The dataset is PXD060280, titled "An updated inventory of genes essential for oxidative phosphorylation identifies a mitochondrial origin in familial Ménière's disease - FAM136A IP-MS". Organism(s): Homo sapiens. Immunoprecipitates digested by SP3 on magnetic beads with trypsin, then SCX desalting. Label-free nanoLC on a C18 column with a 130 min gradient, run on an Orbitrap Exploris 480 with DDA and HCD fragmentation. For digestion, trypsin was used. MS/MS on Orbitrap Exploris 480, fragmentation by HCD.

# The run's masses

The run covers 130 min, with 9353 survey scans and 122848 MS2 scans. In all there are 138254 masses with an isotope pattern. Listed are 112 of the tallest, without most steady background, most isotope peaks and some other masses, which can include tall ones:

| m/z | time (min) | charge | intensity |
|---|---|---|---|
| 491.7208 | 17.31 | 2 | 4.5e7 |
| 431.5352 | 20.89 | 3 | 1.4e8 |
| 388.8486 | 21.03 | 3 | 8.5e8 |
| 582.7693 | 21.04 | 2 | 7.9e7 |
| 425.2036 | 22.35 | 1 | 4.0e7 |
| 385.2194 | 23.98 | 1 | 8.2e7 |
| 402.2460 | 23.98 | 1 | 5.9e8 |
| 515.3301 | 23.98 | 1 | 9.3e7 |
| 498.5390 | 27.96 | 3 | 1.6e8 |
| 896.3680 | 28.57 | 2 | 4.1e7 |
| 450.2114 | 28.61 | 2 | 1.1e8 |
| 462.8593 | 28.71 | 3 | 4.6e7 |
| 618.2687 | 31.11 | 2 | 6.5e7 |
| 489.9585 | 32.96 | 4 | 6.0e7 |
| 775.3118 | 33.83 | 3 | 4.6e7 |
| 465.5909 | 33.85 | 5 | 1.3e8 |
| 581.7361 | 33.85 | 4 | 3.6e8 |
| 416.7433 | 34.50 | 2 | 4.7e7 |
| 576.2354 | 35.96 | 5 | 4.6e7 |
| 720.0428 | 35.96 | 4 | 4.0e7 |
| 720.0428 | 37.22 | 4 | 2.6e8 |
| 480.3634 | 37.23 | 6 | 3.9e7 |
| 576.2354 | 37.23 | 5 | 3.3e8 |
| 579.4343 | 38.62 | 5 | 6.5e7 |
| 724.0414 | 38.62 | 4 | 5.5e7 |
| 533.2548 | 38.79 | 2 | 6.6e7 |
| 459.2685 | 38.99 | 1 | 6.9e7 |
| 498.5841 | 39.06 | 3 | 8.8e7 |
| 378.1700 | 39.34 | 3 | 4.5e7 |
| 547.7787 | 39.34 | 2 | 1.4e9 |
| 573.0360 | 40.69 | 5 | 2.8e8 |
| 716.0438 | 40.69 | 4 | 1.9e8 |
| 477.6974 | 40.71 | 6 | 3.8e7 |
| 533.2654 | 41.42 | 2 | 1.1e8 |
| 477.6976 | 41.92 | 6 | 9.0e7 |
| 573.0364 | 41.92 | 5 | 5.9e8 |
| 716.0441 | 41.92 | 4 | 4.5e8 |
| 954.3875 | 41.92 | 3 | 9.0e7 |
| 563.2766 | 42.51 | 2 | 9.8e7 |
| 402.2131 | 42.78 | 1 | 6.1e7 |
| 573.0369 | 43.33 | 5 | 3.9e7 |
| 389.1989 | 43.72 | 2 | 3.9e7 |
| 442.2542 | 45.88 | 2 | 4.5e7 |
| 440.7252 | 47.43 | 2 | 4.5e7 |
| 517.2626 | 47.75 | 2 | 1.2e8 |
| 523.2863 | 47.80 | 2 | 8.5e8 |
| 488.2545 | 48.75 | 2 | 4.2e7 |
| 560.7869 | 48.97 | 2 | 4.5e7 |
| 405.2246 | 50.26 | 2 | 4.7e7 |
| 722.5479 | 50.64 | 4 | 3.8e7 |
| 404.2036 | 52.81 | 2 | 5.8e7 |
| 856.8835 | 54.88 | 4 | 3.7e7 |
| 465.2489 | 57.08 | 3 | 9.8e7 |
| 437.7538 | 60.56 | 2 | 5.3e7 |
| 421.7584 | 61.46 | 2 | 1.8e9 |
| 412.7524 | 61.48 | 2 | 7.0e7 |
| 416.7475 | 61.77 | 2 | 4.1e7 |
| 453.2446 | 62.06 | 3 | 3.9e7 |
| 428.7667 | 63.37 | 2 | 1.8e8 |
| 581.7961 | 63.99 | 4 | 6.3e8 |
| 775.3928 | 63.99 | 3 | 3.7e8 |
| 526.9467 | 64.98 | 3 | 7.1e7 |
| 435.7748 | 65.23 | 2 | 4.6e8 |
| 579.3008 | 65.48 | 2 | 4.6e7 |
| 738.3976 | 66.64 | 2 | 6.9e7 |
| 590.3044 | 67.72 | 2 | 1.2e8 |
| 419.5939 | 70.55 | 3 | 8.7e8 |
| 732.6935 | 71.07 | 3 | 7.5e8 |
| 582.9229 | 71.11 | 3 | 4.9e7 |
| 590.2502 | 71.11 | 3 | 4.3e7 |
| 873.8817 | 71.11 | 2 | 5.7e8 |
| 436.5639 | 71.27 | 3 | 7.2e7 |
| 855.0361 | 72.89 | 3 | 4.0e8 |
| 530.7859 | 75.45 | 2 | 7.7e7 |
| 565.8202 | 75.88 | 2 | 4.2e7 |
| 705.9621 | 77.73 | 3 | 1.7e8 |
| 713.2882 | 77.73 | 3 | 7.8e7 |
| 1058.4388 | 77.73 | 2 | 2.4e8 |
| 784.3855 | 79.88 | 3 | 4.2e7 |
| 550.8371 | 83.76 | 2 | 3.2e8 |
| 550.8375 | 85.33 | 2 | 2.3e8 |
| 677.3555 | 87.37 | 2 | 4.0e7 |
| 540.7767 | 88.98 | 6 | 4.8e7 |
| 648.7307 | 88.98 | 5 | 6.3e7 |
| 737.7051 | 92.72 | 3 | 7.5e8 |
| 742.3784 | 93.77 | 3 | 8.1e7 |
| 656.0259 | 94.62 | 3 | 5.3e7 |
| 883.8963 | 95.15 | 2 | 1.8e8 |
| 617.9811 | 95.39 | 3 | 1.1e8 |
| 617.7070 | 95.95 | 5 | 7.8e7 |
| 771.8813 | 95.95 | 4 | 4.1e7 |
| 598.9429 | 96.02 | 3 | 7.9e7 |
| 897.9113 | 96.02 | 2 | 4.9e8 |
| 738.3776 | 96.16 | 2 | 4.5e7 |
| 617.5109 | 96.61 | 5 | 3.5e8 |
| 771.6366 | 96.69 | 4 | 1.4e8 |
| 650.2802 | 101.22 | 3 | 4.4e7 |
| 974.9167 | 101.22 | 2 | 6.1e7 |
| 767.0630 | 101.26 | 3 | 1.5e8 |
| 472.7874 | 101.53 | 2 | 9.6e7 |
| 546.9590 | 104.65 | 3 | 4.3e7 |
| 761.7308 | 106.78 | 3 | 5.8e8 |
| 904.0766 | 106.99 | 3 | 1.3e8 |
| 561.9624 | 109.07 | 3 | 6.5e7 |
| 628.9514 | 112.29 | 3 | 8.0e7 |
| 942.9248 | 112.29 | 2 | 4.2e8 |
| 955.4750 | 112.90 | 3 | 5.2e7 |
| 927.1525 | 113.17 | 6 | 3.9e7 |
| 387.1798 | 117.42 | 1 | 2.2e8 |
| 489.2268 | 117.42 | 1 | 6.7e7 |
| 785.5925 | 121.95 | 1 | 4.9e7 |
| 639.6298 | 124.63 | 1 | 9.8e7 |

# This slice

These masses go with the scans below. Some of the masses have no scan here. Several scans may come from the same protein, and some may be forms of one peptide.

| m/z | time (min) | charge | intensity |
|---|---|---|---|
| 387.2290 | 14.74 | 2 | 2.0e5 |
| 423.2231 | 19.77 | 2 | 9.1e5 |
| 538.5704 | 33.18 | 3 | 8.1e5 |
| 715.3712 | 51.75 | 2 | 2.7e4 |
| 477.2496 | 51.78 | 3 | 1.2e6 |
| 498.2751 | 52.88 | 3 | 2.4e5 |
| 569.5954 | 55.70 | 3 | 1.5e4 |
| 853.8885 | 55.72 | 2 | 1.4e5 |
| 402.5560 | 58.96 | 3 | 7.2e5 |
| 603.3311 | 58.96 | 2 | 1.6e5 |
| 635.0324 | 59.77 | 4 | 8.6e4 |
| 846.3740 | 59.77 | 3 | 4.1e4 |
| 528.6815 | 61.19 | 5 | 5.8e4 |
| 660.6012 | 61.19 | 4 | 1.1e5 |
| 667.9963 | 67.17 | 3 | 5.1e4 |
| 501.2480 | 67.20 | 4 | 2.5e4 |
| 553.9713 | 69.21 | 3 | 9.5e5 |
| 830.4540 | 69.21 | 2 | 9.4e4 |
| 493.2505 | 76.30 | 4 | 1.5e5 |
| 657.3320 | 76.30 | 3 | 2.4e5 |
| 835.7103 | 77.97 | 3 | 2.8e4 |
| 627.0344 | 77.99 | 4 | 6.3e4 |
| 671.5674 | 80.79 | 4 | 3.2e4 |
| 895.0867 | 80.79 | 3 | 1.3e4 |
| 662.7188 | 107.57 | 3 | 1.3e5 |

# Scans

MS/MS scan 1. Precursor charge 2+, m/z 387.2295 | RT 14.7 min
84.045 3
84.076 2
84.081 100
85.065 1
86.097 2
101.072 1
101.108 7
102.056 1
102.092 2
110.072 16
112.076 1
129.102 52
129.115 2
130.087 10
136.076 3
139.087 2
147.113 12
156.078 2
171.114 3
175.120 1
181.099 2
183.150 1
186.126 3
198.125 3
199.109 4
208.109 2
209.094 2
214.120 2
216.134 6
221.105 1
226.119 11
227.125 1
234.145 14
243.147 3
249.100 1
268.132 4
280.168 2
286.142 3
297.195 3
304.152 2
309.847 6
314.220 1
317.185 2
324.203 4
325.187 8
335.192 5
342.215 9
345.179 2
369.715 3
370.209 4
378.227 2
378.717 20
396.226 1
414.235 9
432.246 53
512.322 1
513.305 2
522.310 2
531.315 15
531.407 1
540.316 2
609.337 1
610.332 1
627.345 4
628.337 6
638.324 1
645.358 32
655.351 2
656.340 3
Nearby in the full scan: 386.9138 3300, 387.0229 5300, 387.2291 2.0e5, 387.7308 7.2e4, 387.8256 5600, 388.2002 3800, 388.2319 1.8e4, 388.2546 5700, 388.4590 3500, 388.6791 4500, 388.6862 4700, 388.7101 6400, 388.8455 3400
Sequence: KNVPTSK (prob. 99%)
From: Small ribosomal subunit protein uS9m (MRPS9, P82933)
Assigned peaks: {"147.113": "y1", "234.145": "y2", "335.192": "y3", "432.246": "y4", "531.315": "y5", "645.358": "y6", "243.147": "b2", "342.215": "b3", "540.316": "b5", "627.345": "b6", "129.102": "y1-H2O", "130.087": "y1-NH3", "216.134": "y2-H2O", "317.185": "y3-H2O", "414.235": "y4-H2O", "513.305": "y5-H2O", "628.337": "y6-NH3", "226.119": "b2-NH3", "324.203": "b3-H2O", "325.187": "b3-NH3", "522.310": "b5-H2O", "609.337": "b6-H2O", "101.108": "a1", "314.220": "a3", "512.322": "a5", "378.227": "precursor-H2O 2+", "378.717": "precursor-NH3 2+", "171.114": "int(PT-CO)", "181.099": "int(PT-H2O)", "186.126": "int(NV-CO)", "199.109": "int(PT)", "214.120": "int(NV)", "268.132": "int(PTS-H2O)", "286.142": "int(PTS)", "84.081": "imm. K-NH3"}

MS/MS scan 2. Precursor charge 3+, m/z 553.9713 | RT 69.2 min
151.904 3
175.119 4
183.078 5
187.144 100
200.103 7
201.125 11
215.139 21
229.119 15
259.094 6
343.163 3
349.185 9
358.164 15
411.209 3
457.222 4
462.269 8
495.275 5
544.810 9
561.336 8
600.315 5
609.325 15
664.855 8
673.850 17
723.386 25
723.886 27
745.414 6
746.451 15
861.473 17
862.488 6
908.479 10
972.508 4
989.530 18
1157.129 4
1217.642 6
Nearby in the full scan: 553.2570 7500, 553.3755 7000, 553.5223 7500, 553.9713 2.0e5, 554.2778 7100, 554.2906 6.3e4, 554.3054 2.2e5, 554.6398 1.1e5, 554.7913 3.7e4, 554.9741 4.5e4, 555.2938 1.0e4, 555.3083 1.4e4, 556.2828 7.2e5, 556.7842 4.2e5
Sequence: TIVEEVQDGKVISSR (prob. 99%)
From: Keratin, type I cytoskeletal 17 (KRT17, Q04695) (or a close relative)
Assigned peaks: {"175.119": "y1", "349.185": "y3", "462.269": "y4", "561.336": "y5", "746.451": "y7", "861.473": "y8", "989.530": "y9", "495.275": "y9 2+", "544.810": "y10 2+", "1217.642": "y11", "609.325": "y11 2+", "673.850": "y12 2+", "723.386": "y13 2+", "215.139": "b2", "972.508": "y9-NH3", "600.315": "y11-H2O 2+", "664.855": "y12-H2O 2+", "187.144": "a2", "201.125": "int(IS)", "229.119": "int(VE)", "259.094": "int(EE)", "343.163": "int(VQD)", "358.164": "int(VEE)", "723.886": "y13 2+ isotope"}

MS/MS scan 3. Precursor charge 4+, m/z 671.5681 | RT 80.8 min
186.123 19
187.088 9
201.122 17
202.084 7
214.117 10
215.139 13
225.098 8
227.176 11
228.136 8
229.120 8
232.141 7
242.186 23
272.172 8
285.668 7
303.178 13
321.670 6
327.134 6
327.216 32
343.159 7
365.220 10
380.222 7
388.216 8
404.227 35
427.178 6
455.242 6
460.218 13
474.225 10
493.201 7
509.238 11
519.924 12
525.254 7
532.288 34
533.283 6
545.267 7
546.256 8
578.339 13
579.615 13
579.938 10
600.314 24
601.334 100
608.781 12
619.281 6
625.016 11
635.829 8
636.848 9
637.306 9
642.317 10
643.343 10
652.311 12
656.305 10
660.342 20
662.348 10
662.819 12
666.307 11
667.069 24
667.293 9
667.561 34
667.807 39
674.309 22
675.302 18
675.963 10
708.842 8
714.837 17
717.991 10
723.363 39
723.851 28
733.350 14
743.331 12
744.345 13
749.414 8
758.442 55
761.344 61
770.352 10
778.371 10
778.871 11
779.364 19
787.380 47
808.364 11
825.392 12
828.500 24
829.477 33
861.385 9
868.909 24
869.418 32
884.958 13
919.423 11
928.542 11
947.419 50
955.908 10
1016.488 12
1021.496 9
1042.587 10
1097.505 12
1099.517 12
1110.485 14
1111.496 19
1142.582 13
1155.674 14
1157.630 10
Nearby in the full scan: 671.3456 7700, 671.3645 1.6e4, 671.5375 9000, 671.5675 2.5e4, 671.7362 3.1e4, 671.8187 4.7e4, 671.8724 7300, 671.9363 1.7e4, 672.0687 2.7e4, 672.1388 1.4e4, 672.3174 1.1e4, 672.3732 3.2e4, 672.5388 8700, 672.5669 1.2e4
Sequence: SRTEAESWYQTKYEELQQTAGR and a sodium ion in place of a proton (+21.982 Da), position not fixed by the fragments (prob. 90%)
From: Keratin, type II cytoskeletal 5 (KRT5, P13647) (or a close relative)
Assigned peaks: {"232.141": "y2", "303.178": "y3", "404.227": "y4", "532.288": "y5", "660.342": "y6", "608.781": "y10 2+", "723.363": "y12 2+", "787.380": "y13 2+", "525.254": "y13 3+", "868.909": "y14 2+", "579.615": "y14 3+", "474.225": "b4", "545.267": "b5", "674.309": "b6", "761.344": "b7", "947.419": "b8", "1110.485": "b9", "955.908": "b15 2+", "675.302": "b16 3+", "717.991": "b17 3+", "321.670": "y6-H2O 2+", "714.837": "y12-NH3 2+", "778.371": "y13-H2O 2+", "778.871": "y13-NH3 2+", "656.305": "b6-H2O", "743.331": "b7-H2O", "733.350": "a7", "919.423": "a8", "667.069": "precursor-H2O 4+", "869.418": "y14 2+ isotope", "1111.496": "b9 isotope"}

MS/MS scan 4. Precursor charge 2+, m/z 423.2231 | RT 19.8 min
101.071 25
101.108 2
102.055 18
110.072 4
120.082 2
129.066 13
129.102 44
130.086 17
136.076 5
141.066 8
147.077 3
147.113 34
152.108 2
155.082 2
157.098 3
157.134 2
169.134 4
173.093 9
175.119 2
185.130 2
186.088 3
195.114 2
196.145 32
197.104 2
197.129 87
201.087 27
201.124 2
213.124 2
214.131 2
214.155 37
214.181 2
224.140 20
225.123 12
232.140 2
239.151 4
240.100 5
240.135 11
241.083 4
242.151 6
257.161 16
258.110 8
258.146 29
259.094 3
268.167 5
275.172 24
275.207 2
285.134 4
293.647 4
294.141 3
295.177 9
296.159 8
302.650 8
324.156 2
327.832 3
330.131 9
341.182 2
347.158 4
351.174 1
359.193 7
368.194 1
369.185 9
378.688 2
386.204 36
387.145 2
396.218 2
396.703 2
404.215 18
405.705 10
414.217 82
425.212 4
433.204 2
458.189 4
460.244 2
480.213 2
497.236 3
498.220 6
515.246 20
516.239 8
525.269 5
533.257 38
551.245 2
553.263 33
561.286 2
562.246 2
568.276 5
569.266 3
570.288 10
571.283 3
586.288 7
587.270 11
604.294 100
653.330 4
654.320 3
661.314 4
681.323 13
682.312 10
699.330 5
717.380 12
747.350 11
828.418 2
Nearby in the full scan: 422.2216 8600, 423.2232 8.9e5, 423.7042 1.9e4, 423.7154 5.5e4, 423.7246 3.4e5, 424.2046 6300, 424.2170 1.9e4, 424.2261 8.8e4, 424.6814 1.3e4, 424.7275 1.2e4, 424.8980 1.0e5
Sequence: QLAEEQK (prob. 99%)
From: Large ribosomal subunit protein mL64 (GADD45GIP1, Q8TAE8)
Assigned peaks: {"147.113": "y1", "275.172": "y2", "404.215": "y3", "533.257": "y4", "604.294": "y5", "302.650": "y5 2+", "717.380": "y6", "359.193": "y6 2+", "242.151": "b2", "699.330": "b6", "129.102": "y1-H2O", "130.086": "y1-NH3", "257.161": "y2-H2O", "258.146": "y2-NH3", "386.204": "y3-H2O", "515.246": "y4-H2O", "586.288": "y5-H2O", "587.270": "y5-NH3", "293.647": "y5-H2O 2+", "294.141": "y5-NH3 2+", "224.140": "b2-H2O", "225.123": "b2-NH3", "295.177": "b3-H2O", "296.159": "b3-NH3", "553.263": "b5-H2O", "681.323": "b6-H2O", "682.312": "b6-NH3", "101.071": "a1", "214.155": "a2", "414.217": "precursor-H2O 2+", "157.134": "int(LA-CO)", "173.093": "int(AE-CO)", "185.130": "int(LA)", "201.087": "int(AE)", "240.100": "int(EQ-H2O)", "241.083": "int(EE-H2O)", "258.110": "int(EQ)", "259.094": "int(EE)", "330.131": "int(AEE)", "458.189": "int(AEEQ)", "101.108": "imm. K", "102.055": "imm. E"}

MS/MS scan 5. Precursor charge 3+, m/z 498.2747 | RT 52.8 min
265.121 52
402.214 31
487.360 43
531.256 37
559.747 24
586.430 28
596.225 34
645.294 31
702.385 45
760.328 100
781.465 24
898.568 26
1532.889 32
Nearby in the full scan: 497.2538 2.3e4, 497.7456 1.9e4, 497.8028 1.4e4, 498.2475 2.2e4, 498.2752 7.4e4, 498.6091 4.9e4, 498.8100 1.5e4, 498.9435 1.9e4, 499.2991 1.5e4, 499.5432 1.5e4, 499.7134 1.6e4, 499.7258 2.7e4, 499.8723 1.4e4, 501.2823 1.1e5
Sequence: RTGSENDFVVLKK (prob. 99%)
From: Keratin, type II cytoskeletal 1b (KRT77, Q7Z794) (or a close relative)
Assigned peaks: {"487.360": "y4", "586.430": "y5", "402.214": "b4", "531.256": "b5", "645.294": "b6", "760.328": "b7"}

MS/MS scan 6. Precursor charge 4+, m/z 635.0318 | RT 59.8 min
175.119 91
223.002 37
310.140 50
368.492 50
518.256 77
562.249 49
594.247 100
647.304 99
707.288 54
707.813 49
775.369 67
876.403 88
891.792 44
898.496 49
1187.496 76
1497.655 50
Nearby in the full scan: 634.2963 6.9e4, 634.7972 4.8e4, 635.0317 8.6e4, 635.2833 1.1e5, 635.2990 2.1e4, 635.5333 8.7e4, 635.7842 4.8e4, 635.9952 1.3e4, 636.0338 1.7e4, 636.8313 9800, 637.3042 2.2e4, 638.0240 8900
Sequence: RHLANM[Oxidation]M[Oxidation]GEDPETFTQEDIDR (prob. 90%)
From: Small ribosomal subunit protein uS9m (MRPS9, P82933)
Assigned peaks: {"175.119": "y1", "518.256": "y4", "647.304": "y5", "775.369": "y6", "876.403": "y7", "1187.496": "b10", "594.247": "b10 2+", "707.288": "b12 2+"}

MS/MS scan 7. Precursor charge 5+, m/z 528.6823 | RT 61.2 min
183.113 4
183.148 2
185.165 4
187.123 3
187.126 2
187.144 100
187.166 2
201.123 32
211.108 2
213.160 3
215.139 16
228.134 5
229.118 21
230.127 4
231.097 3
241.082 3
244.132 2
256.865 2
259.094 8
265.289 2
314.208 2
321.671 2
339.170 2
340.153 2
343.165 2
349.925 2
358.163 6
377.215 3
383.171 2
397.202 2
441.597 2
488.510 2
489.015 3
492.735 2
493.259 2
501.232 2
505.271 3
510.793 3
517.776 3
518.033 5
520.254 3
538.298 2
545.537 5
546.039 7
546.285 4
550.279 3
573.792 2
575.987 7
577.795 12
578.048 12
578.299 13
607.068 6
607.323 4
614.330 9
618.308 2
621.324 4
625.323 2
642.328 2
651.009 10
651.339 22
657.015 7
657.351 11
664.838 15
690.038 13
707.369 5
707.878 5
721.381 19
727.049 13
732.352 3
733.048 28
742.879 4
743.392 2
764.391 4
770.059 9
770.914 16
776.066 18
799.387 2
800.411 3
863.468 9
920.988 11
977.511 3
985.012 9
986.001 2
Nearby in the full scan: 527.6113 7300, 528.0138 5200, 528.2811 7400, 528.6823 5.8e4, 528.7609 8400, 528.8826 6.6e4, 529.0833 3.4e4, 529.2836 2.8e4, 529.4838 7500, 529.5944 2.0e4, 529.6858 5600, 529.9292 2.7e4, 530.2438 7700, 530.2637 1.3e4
Sequence: TIVEEVQDGKVISSREQVHQTTR (prob. 99%)
From: Keratin, type I cytoskeletal 17 (KRT17, Q04695) (or a close relative)
Assigned peaks: {"377.215": "y3", "505.271": "y4", "642.328": "y5", "321.671": "y5 2+", "621.324": "y10 2+", "664.838": "y11 2+", "721.381": "y12 2+", "770.914": "y13 2+", "863.468": "y15 2+", "575.987": "y15 3+", "920.988": "y16 2+", "614.330": "y16 3+", "985.012": "y17 2+", "657.015": "y17 3+", "690.038": "y18 3+", "733.048": "y19 3+", "776.066": "y20 3+", "215.139": "b2", "314.208": "b3", "550.279": "b10 2+", "743.392": "b14 2+", "244.132": "y4-H2O 2+", "187.144": "a2", "183.113": "int(IS-H2O)", "185.165": "int(IV-CO)", "201.123": "int(IS)", "211.108": "int(VE-H2O)", "213.160": "int(IV)", "228.134": "int(VQ)", "229.118": "int(VE)", "231.097": "int(EE-CO)", "241.082": "int(EE-H2O)", "259.094": "int(EE)", "340.153": "int(VEE-H2O)", "358.163": "int(VEE)", "657.351": "y17 3+ isotope"}

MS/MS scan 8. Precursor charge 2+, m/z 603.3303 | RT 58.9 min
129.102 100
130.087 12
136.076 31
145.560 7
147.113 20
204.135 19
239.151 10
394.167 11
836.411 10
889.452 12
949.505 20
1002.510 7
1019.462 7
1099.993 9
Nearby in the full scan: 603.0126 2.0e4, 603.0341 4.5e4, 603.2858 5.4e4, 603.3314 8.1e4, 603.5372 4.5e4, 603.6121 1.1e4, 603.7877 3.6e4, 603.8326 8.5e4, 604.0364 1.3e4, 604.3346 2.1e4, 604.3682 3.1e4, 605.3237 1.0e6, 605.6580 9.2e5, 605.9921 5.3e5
Sequence: KQIEEFNIGK (prob. 99%)
From: Small ribosomal subunit protein uS9m (MRPS9, P82933)
Assigned peaks: {"147.113": "y1", "204.135": "y2", "836.411": "y7", "949.505": "y8", "889.452": "b7", "1002.510": "b8", "129.102": "y1-H2O", "130.087": "y1-NH3", "239.151": "b2-H2O"}

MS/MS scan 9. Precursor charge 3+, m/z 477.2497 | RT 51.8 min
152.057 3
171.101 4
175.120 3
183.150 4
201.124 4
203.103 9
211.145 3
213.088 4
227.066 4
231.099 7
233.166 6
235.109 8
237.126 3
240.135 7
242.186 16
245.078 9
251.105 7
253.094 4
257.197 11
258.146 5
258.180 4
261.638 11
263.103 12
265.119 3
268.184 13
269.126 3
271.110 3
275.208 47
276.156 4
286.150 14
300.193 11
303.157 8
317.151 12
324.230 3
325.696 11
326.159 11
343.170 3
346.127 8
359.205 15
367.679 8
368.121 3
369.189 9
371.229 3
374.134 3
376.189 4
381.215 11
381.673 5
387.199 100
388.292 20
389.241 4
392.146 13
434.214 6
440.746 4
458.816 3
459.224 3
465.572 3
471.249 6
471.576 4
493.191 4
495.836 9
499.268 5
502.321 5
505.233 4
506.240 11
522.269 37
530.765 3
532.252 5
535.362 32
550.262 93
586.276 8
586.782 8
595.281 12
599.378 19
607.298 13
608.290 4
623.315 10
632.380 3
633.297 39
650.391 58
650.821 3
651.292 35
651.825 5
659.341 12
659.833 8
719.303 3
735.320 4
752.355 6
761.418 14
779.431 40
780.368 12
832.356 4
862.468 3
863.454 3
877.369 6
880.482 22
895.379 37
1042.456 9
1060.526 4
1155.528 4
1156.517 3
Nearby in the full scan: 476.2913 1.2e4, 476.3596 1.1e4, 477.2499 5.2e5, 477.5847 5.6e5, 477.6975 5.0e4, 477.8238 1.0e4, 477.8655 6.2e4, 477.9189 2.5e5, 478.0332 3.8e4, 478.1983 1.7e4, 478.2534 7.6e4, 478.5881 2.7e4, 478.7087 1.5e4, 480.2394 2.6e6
Sequence: RETYTEDFIKK (prob. 99%)
From: Small ribosomal subunit protein uS9m (MRPS9, P82933)
Assigned peaks: {"275.208": "y2", "388.292": "y3", "535.362": "y4", "268.184": "y4 2+", "650.391": "y5", "325.696": "y5 2+", "779.431": "y6", "880.482": "y7", "440.746": "y7 2+", "522.269": "y8 2+", "286.150": "b2", "387.199": "b3", "550.262": "b4", "326.159": "b5 2+", "780.368": "b6", "895.379": "b7", "1042.456": "b8", "1155.528": "b9", "257.197": "y2-H2O", "258.180": "y2-NH3", "632.380": "y5-H2O", "761.418": "y6-H2O", "381.215": "y6-H2O 2+", "862.468": "y7-H2O", "863.454": "y7-NH3", "269.126": "b2-NH3", "369.189": "b3-H2O", "532.252": "b4-H2O", "633.297": "b5-H2O", "317.151": "b5-H2O 2+", "381.673": "b6-H2O 2+", "877.369": "b7-H2O", "359.205": "a3", "752.355": "a6", "471.249": "precursor-H2O 3+", "471.576": "precursor-NH3 3+", "203.103": "int(ET-CO)", "213.088": "int(ET-H2O)", "227.066": "int(ED-H2O)", "231.099": "int(ET)", "235.109": "int(DF-CO)", "242.186": "int(IK)", "245.078": "int(ED)", "263.103": "int(DF)", "265.119": "int(TY)", "346.127": "int(TED)", "374.134": "int(EDF-H2O)", "376.189": "int(DFI)", "392.146": "int(EDF)", "493.191": "int(TEDF)", "505.233": "int(EDFI)"}

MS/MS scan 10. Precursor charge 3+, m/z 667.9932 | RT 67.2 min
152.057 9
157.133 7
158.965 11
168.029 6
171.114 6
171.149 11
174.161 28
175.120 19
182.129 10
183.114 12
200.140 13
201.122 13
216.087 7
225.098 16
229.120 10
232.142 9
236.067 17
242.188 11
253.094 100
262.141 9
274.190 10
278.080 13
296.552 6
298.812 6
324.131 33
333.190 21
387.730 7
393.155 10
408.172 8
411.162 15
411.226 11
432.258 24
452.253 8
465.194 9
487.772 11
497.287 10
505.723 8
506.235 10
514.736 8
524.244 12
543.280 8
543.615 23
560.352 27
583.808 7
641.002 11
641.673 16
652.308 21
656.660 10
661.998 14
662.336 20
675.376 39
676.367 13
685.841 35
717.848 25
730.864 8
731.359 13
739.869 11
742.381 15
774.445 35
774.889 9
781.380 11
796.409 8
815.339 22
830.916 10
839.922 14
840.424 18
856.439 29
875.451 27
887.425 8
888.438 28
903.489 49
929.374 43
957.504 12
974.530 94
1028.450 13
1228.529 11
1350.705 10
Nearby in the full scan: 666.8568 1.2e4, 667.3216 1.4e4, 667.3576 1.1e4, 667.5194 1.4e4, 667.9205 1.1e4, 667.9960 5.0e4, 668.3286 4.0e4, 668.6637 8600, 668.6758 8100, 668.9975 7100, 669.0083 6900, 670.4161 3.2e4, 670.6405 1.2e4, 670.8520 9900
Sequence: DHASIQM[Dioxidation]NVAEVDKVTGR (prob. 90%)
From: Small ribosomal subunit protein eS21 (RPS21, P63220)
Assigned peaks: {"175.120": "y1", "232.142": "y2", "333.190": "y3", "432.258": "y4", "560.352": "y5", "675.376": "y6", "774.445": "y7", "387.730": "y7 2+", "903.489": "y8", "452.253": "y8 2+", "974.530": "y9", "487.772": "y9 2+", "739.869": "y13 2+", "796.409": "y14 2+", "839.922": "y15 2+", "875.451": "y16 2+", "253.094": "b2", "324.131": "b3", "411.162": "b4", "524.244": "b5", "652.308": "b6", "815.339": "b7", "408.172": "b7 2+", "929.374": "b8", "465.194": "b8 2+", "1028.450": "b9", "514.736": "b9 2+", "1228.529": "b11", "957.504": "y9-NH3", "730.864": "y13-H2O 2+", "731.359": "y13-NH3 2+", "830.916": "y15-H2O 2+", "393.155": "b4-H2O", "506.235": "b5-H2O", "505.723": "b9-H2O 2+", "225.098": "a2", "661.998": "precursor-H2O 3+", "171.114": "int(VA)", "183.114": "int(SI-H2O)", "201.122": "int(SI)", "229.120": "int(EV)", "278.080": "int(M[Dioxidation]N)", "662.336": "precursor-H2O 3+ isotope", "840.424": "y15 2+ isotope"}

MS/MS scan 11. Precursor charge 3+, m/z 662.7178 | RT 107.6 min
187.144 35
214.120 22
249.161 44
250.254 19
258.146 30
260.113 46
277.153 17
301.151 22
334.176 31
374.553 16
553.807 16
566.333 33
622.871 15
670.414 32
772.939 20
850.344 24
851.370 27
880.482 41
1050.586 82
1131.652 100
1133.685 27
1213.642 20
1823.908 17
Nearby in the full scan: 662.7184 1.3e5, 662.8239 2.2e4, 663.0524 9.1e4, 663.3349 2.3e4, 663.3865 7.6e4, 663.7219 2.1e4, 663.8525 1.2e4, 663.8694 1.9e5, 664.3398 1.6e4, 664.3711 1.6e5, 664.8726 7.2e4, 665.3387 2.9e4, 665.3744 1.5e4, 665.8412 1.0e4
Sequence: GVTIASGGVLPNIHPELLAK (prob. 90%)
From: Core histone macro-H2A.1 (MACROH2A1, O75367)
Assigned peaks: {"670.414": "y6", "1131.652": "y10", "566.333": "y10 2+", "622.871": "y11 2+", "772.939": "y15 2+", "258.146": "b3", "214.120": "int(GGV)", "301.151": "int(SGGV)"}

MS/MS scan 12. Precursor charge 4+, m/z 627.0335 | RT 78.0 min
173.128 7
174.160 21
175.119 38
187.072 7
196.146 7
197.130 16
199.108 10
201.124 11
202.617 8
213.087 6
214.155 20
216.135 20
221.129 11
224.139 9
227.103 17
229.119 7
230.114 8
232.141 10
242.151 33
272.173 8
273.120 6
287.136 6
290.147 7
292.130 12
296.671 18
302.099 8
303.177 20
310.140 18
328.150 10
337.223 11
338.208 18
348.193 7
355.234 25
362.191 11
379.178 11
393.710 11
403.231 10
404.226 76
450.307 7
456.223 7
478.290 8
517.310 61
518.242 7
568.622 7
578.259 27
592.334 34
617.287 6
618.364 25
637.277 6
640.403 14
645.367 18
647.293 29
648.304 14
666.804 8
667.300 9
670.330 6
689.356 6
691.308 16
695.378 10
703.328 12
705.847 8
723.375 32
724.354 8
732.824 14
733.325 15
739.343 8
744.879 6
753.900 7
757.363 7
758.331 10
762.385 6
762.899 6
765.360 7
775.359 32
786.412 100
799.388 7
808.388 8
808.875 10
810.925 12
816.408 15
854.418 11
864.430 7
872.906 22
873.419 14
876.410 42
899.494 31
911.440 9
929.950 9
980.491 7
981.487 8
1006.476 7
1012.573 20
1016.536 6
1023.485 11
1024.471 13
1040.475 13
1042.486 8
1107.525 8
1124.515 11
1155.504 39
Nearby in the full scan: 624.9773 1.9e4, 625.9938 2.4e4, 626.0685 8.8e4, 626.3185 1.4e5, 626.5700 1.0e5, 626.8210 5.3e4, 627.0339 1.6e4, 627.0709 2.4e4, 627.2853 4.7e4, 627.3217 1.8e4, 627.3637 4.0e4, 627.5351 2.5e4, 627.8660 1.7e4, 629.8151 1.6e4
Relative to scan 6, this peptide measures about 31.99 Da lighter. The peaks in common include scan 6's y1, y5, y6 and y7. Shifted by that mass, divided by the ion's charge: that scan's b10 to 1155.504, b10 2+ to 578.259.
Sequence: RHLANMMGEDPETFTQEDIDR (prob. 99%)
From: Small ribosomal subunit protein uS9m (MRPS9, P82933)
Assigned peaks: {"175.119": "y1", "290.147": "y2", "403.231": "y3", "647.293": "y5", "775.359": "y6", "876.410": "y7", "1023.485": "y8", "1124.515": "y9", "733.325": "y12 2+", "478.290": "b4", "592.334": "b5", "296.671": "b5 2+", "723.375": "b6", "362.191": "b6 2+", "854.418": "b7", "911.440": "b8", "456.223": "b8 2+", "1040.475": "b9", "1155.504": "b10", "578.259": "b10 2+", "691.308": "b12 2+", "739.343": "b19 3+", "273.120": "y2-NH3", "758.331": "y6-NH3", "379.178": "y6-H2O 2+", "666.804": "y11-H2O 2+", "667.300": "y11-NH3 2+", "732.824": "b13-H2O 2+", "695.378": "a6", "302.099": "int(GED)", "310.140": "int(PET-H2O)", "328.150": "int(PET)"}

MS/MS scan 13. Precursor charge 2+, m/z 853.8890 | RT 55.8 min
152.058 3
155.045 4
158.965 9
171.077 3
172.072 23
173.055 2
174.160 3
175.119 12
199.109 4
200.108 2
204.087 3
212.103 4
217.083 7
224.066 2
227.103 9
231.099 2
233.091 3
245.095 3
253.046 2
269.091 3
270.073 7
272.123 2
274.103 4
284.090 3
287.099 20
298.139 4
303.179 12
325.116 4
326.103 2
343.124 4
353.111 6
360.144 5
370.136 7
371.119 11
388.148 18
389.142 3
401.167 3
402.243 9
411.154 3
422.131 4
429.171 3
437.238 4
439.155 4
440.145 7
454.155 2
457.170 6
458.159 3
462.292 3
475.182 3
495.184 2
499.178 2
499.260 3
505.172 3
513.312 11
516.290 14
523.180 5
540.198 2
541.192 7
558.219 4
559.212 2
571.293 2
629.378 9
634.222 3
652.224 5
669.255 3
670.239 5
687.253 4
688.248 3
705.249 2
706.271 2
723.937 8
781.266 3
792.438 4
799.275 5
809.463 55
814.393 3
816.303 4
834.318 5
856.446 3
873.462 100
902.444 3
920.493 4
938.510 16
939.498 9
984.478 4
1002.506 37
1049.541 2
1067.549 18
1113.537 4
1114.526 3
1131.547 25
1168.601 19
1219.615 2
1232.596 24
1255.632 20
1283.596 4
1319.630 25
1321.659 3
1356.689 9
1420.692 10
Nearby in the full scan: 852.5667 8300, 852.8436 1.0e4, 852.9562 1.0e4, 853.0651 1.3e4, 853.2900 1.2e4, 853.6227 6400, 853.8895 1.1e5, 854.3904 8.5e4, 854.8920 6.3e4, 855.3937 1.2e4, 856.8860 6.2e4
Sequence: NGDTSTEEPM[Oxidation]LNVQR (prob. 99%)
From: Small ribosomal subunit protein mS34 (MRPS34, P82930)
Assigned peaks: {"175.119": "y1", "303.179": "y2", "402.243": "y3", "516.290": "y4", "629.378": "y5", "873.462": "y7", "437.238": "y7 2+", "1002.506": "y8", "1131.547": "y9", "1232.596": "y10", "1319.630": "y11", "172.072": "b2", "287.099": "b3", "388.148": "b4", "475.182": "b5", "834.318": "b8", "499.260": "y4-NH3", "809.463": "y7-CH4SO", "938.510": "y8-CH4SO", "1067.549": "y9-CH4SO", "1113.537": "y9-H2O", "1114.526": "y9-NH3", "1168.601": "y10-CH4SO", "1255.632": "y11-CH4SO", "155.045": "b2-NH3", "269.091": "b3-H2O", "270.073": "b3-NH3", "370.136": "b4-H2O", "371.119": "b4-NH3", "457.170": "b5-H2O", "558.219": "b6-H2O", "687.253": "b7-H2O", "688.248": "b7-NH3", "816.303": "b8-H2O", "173.055": "int(GD)", "199.109": "int(EP-CO)", "217.083": "int(DT)", "227.103": "int(EP)", "231.099": "int(TE)", "245.095": "int(PM[Oxidation])", "274.103": "int(GDT)", "360.144": "int(TEE)", "571.293": "int(PM[Oxidation]LNV)"}

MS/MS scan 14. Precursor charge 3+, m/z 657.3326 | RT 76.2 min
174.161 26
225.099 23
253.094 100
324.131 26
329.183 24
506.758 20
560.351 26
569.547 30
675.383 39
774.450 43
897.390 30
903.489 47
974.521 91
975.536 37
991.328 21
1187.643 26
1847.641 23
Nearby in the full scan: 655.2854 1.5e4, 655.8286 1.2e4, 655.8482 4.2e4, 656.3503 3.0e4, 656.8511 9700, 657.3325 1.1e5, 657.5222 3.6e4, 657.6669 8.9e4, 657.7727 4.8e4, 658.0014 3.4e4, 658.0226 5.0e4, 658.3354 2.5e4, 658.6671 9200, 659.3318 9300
Relative to scan 10, the neutral mass is about 31.98 Da lighter. Shared peaks include that scan's b2, b3, y5, y6, y7, y8 and y9. Shifted by that mass: that scan's b8 to 897.390.
Sequence: DHASIQMNVAEVDKVTGR (prob. 99%)
From: Small ribosomal subunit protein eS21 (RPS21, P63220)
Assigned peaks: {"560.351": "y5", "675.383": "y6", "774.450": "y7", "903.489": "y8", "974.521": "y9", "1187.643": "y11", "253.094": "b2", "324.131": "b3", "897.390": "b8", "225.099": "a2", "329.183": "int(SIQ)"}

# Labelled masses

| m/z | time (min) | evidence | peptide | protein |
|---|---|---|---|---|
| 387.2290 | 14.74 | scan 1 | KNVPTSK | MRPS9 |
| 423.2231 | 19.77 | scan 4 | QLAEEQK | GADD45GIP1 |
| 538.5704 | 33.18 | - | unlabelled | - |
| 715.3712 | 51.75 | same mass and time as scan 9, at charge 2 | RETYTEDFIKK | MRPS9 |
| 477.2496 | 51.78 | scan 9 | RETYTEDFIKK | MRPS9 |
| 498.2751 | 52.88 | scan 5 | RTGSENDFVVLKK | KRT77 (or a close relative) |
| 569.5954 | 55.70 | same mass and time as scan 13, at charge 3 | NGDTSTEEPM[Oxidation]LNVQR | MRPS34 |
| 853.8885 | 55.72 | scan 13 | NGDTSTEEPM[Oxidation]LNVQR | MRPS34 |
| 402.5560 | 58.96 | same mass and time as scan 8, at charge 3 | KQIEEFNIGK | MRPS9 |
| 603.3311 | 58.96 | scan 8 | KQIEEFNIGK | MRPS9 |
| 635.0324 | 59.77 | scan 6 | RHLANM[Oxidation]M[Oxidation]GEDPETFTQEDIDR | MRPS9 |
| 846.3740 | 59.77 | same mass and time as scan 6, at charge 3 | RHLANM[Oxidation]M[Oxidation]GEDPETFTQEDIDR | MRPS9 |
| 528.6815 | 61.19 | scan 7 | TIVEEVQDGKVISSREQVHQTTR | KRT17 (or a close relative) |
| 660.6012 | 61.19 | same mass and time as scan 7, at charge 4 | TIVEEVQDGKVISSREQVHQTTR | KRT17 (or a close relative) |
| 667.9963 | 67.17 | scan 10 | DHASIQM[Dioxidation]NVAEVDKVTGR | RPS21 |
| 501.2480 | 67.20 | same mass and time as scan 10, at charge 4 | DHASIQM[Dioxidation]NVAEVDKVTGR | RPS21 |
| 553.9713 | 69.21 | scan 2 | TIVEEVQDGKVISSR | KRT17 (or a close relative) |
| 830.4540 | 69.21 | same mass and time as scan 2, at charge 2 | TIVEEVQDGKVISSR | KRT17 (or a close relative) |
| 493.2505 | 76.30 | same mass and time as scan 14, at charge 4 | DHASIQMNVAEVDKVTGR | RPS21 |
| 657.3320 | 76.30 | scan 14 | DHASIQMNVAEVDKVTGR | RPS21 |
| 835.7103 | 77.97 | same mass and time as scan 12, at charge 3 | RHLANMMGEDPETFTQEDIDR | MRPS9 |
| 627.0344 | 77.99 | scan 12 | RHLANMMGEDPETFTQEDIDR | MRPS9 |
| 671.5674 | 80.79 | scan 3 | SRTEAESWYQTKYEELQQTAGR with a sodium ion in place of a proton (+21.982 Da); the site is not settled | KRT5 (or a close relative) |
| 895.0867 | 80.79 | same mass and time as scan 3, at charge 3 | SRTEAESWYQTKYEELQQTAGR with a sodium ion in place of a proton (+21.982 Da); the site is not settled | KRT5 (or a close relative) |
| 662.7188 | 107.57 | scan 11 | GVTIASGGVLPNIHPELLAK | MACROH2A1 |

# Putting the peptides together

- Scans 1, 6, 8, 9 and 12: 4 peptides of Small ribosomal subunit protein uS9m (MRPS9, P82933). These scans cover residues 59-106 of its 396 residues.
- Scans 2 and 7: 2 peptides of Keratin, type I cytoskeletal 17 (KRT17, Q04695). These scans cover residues 410-432 of its 432 residues.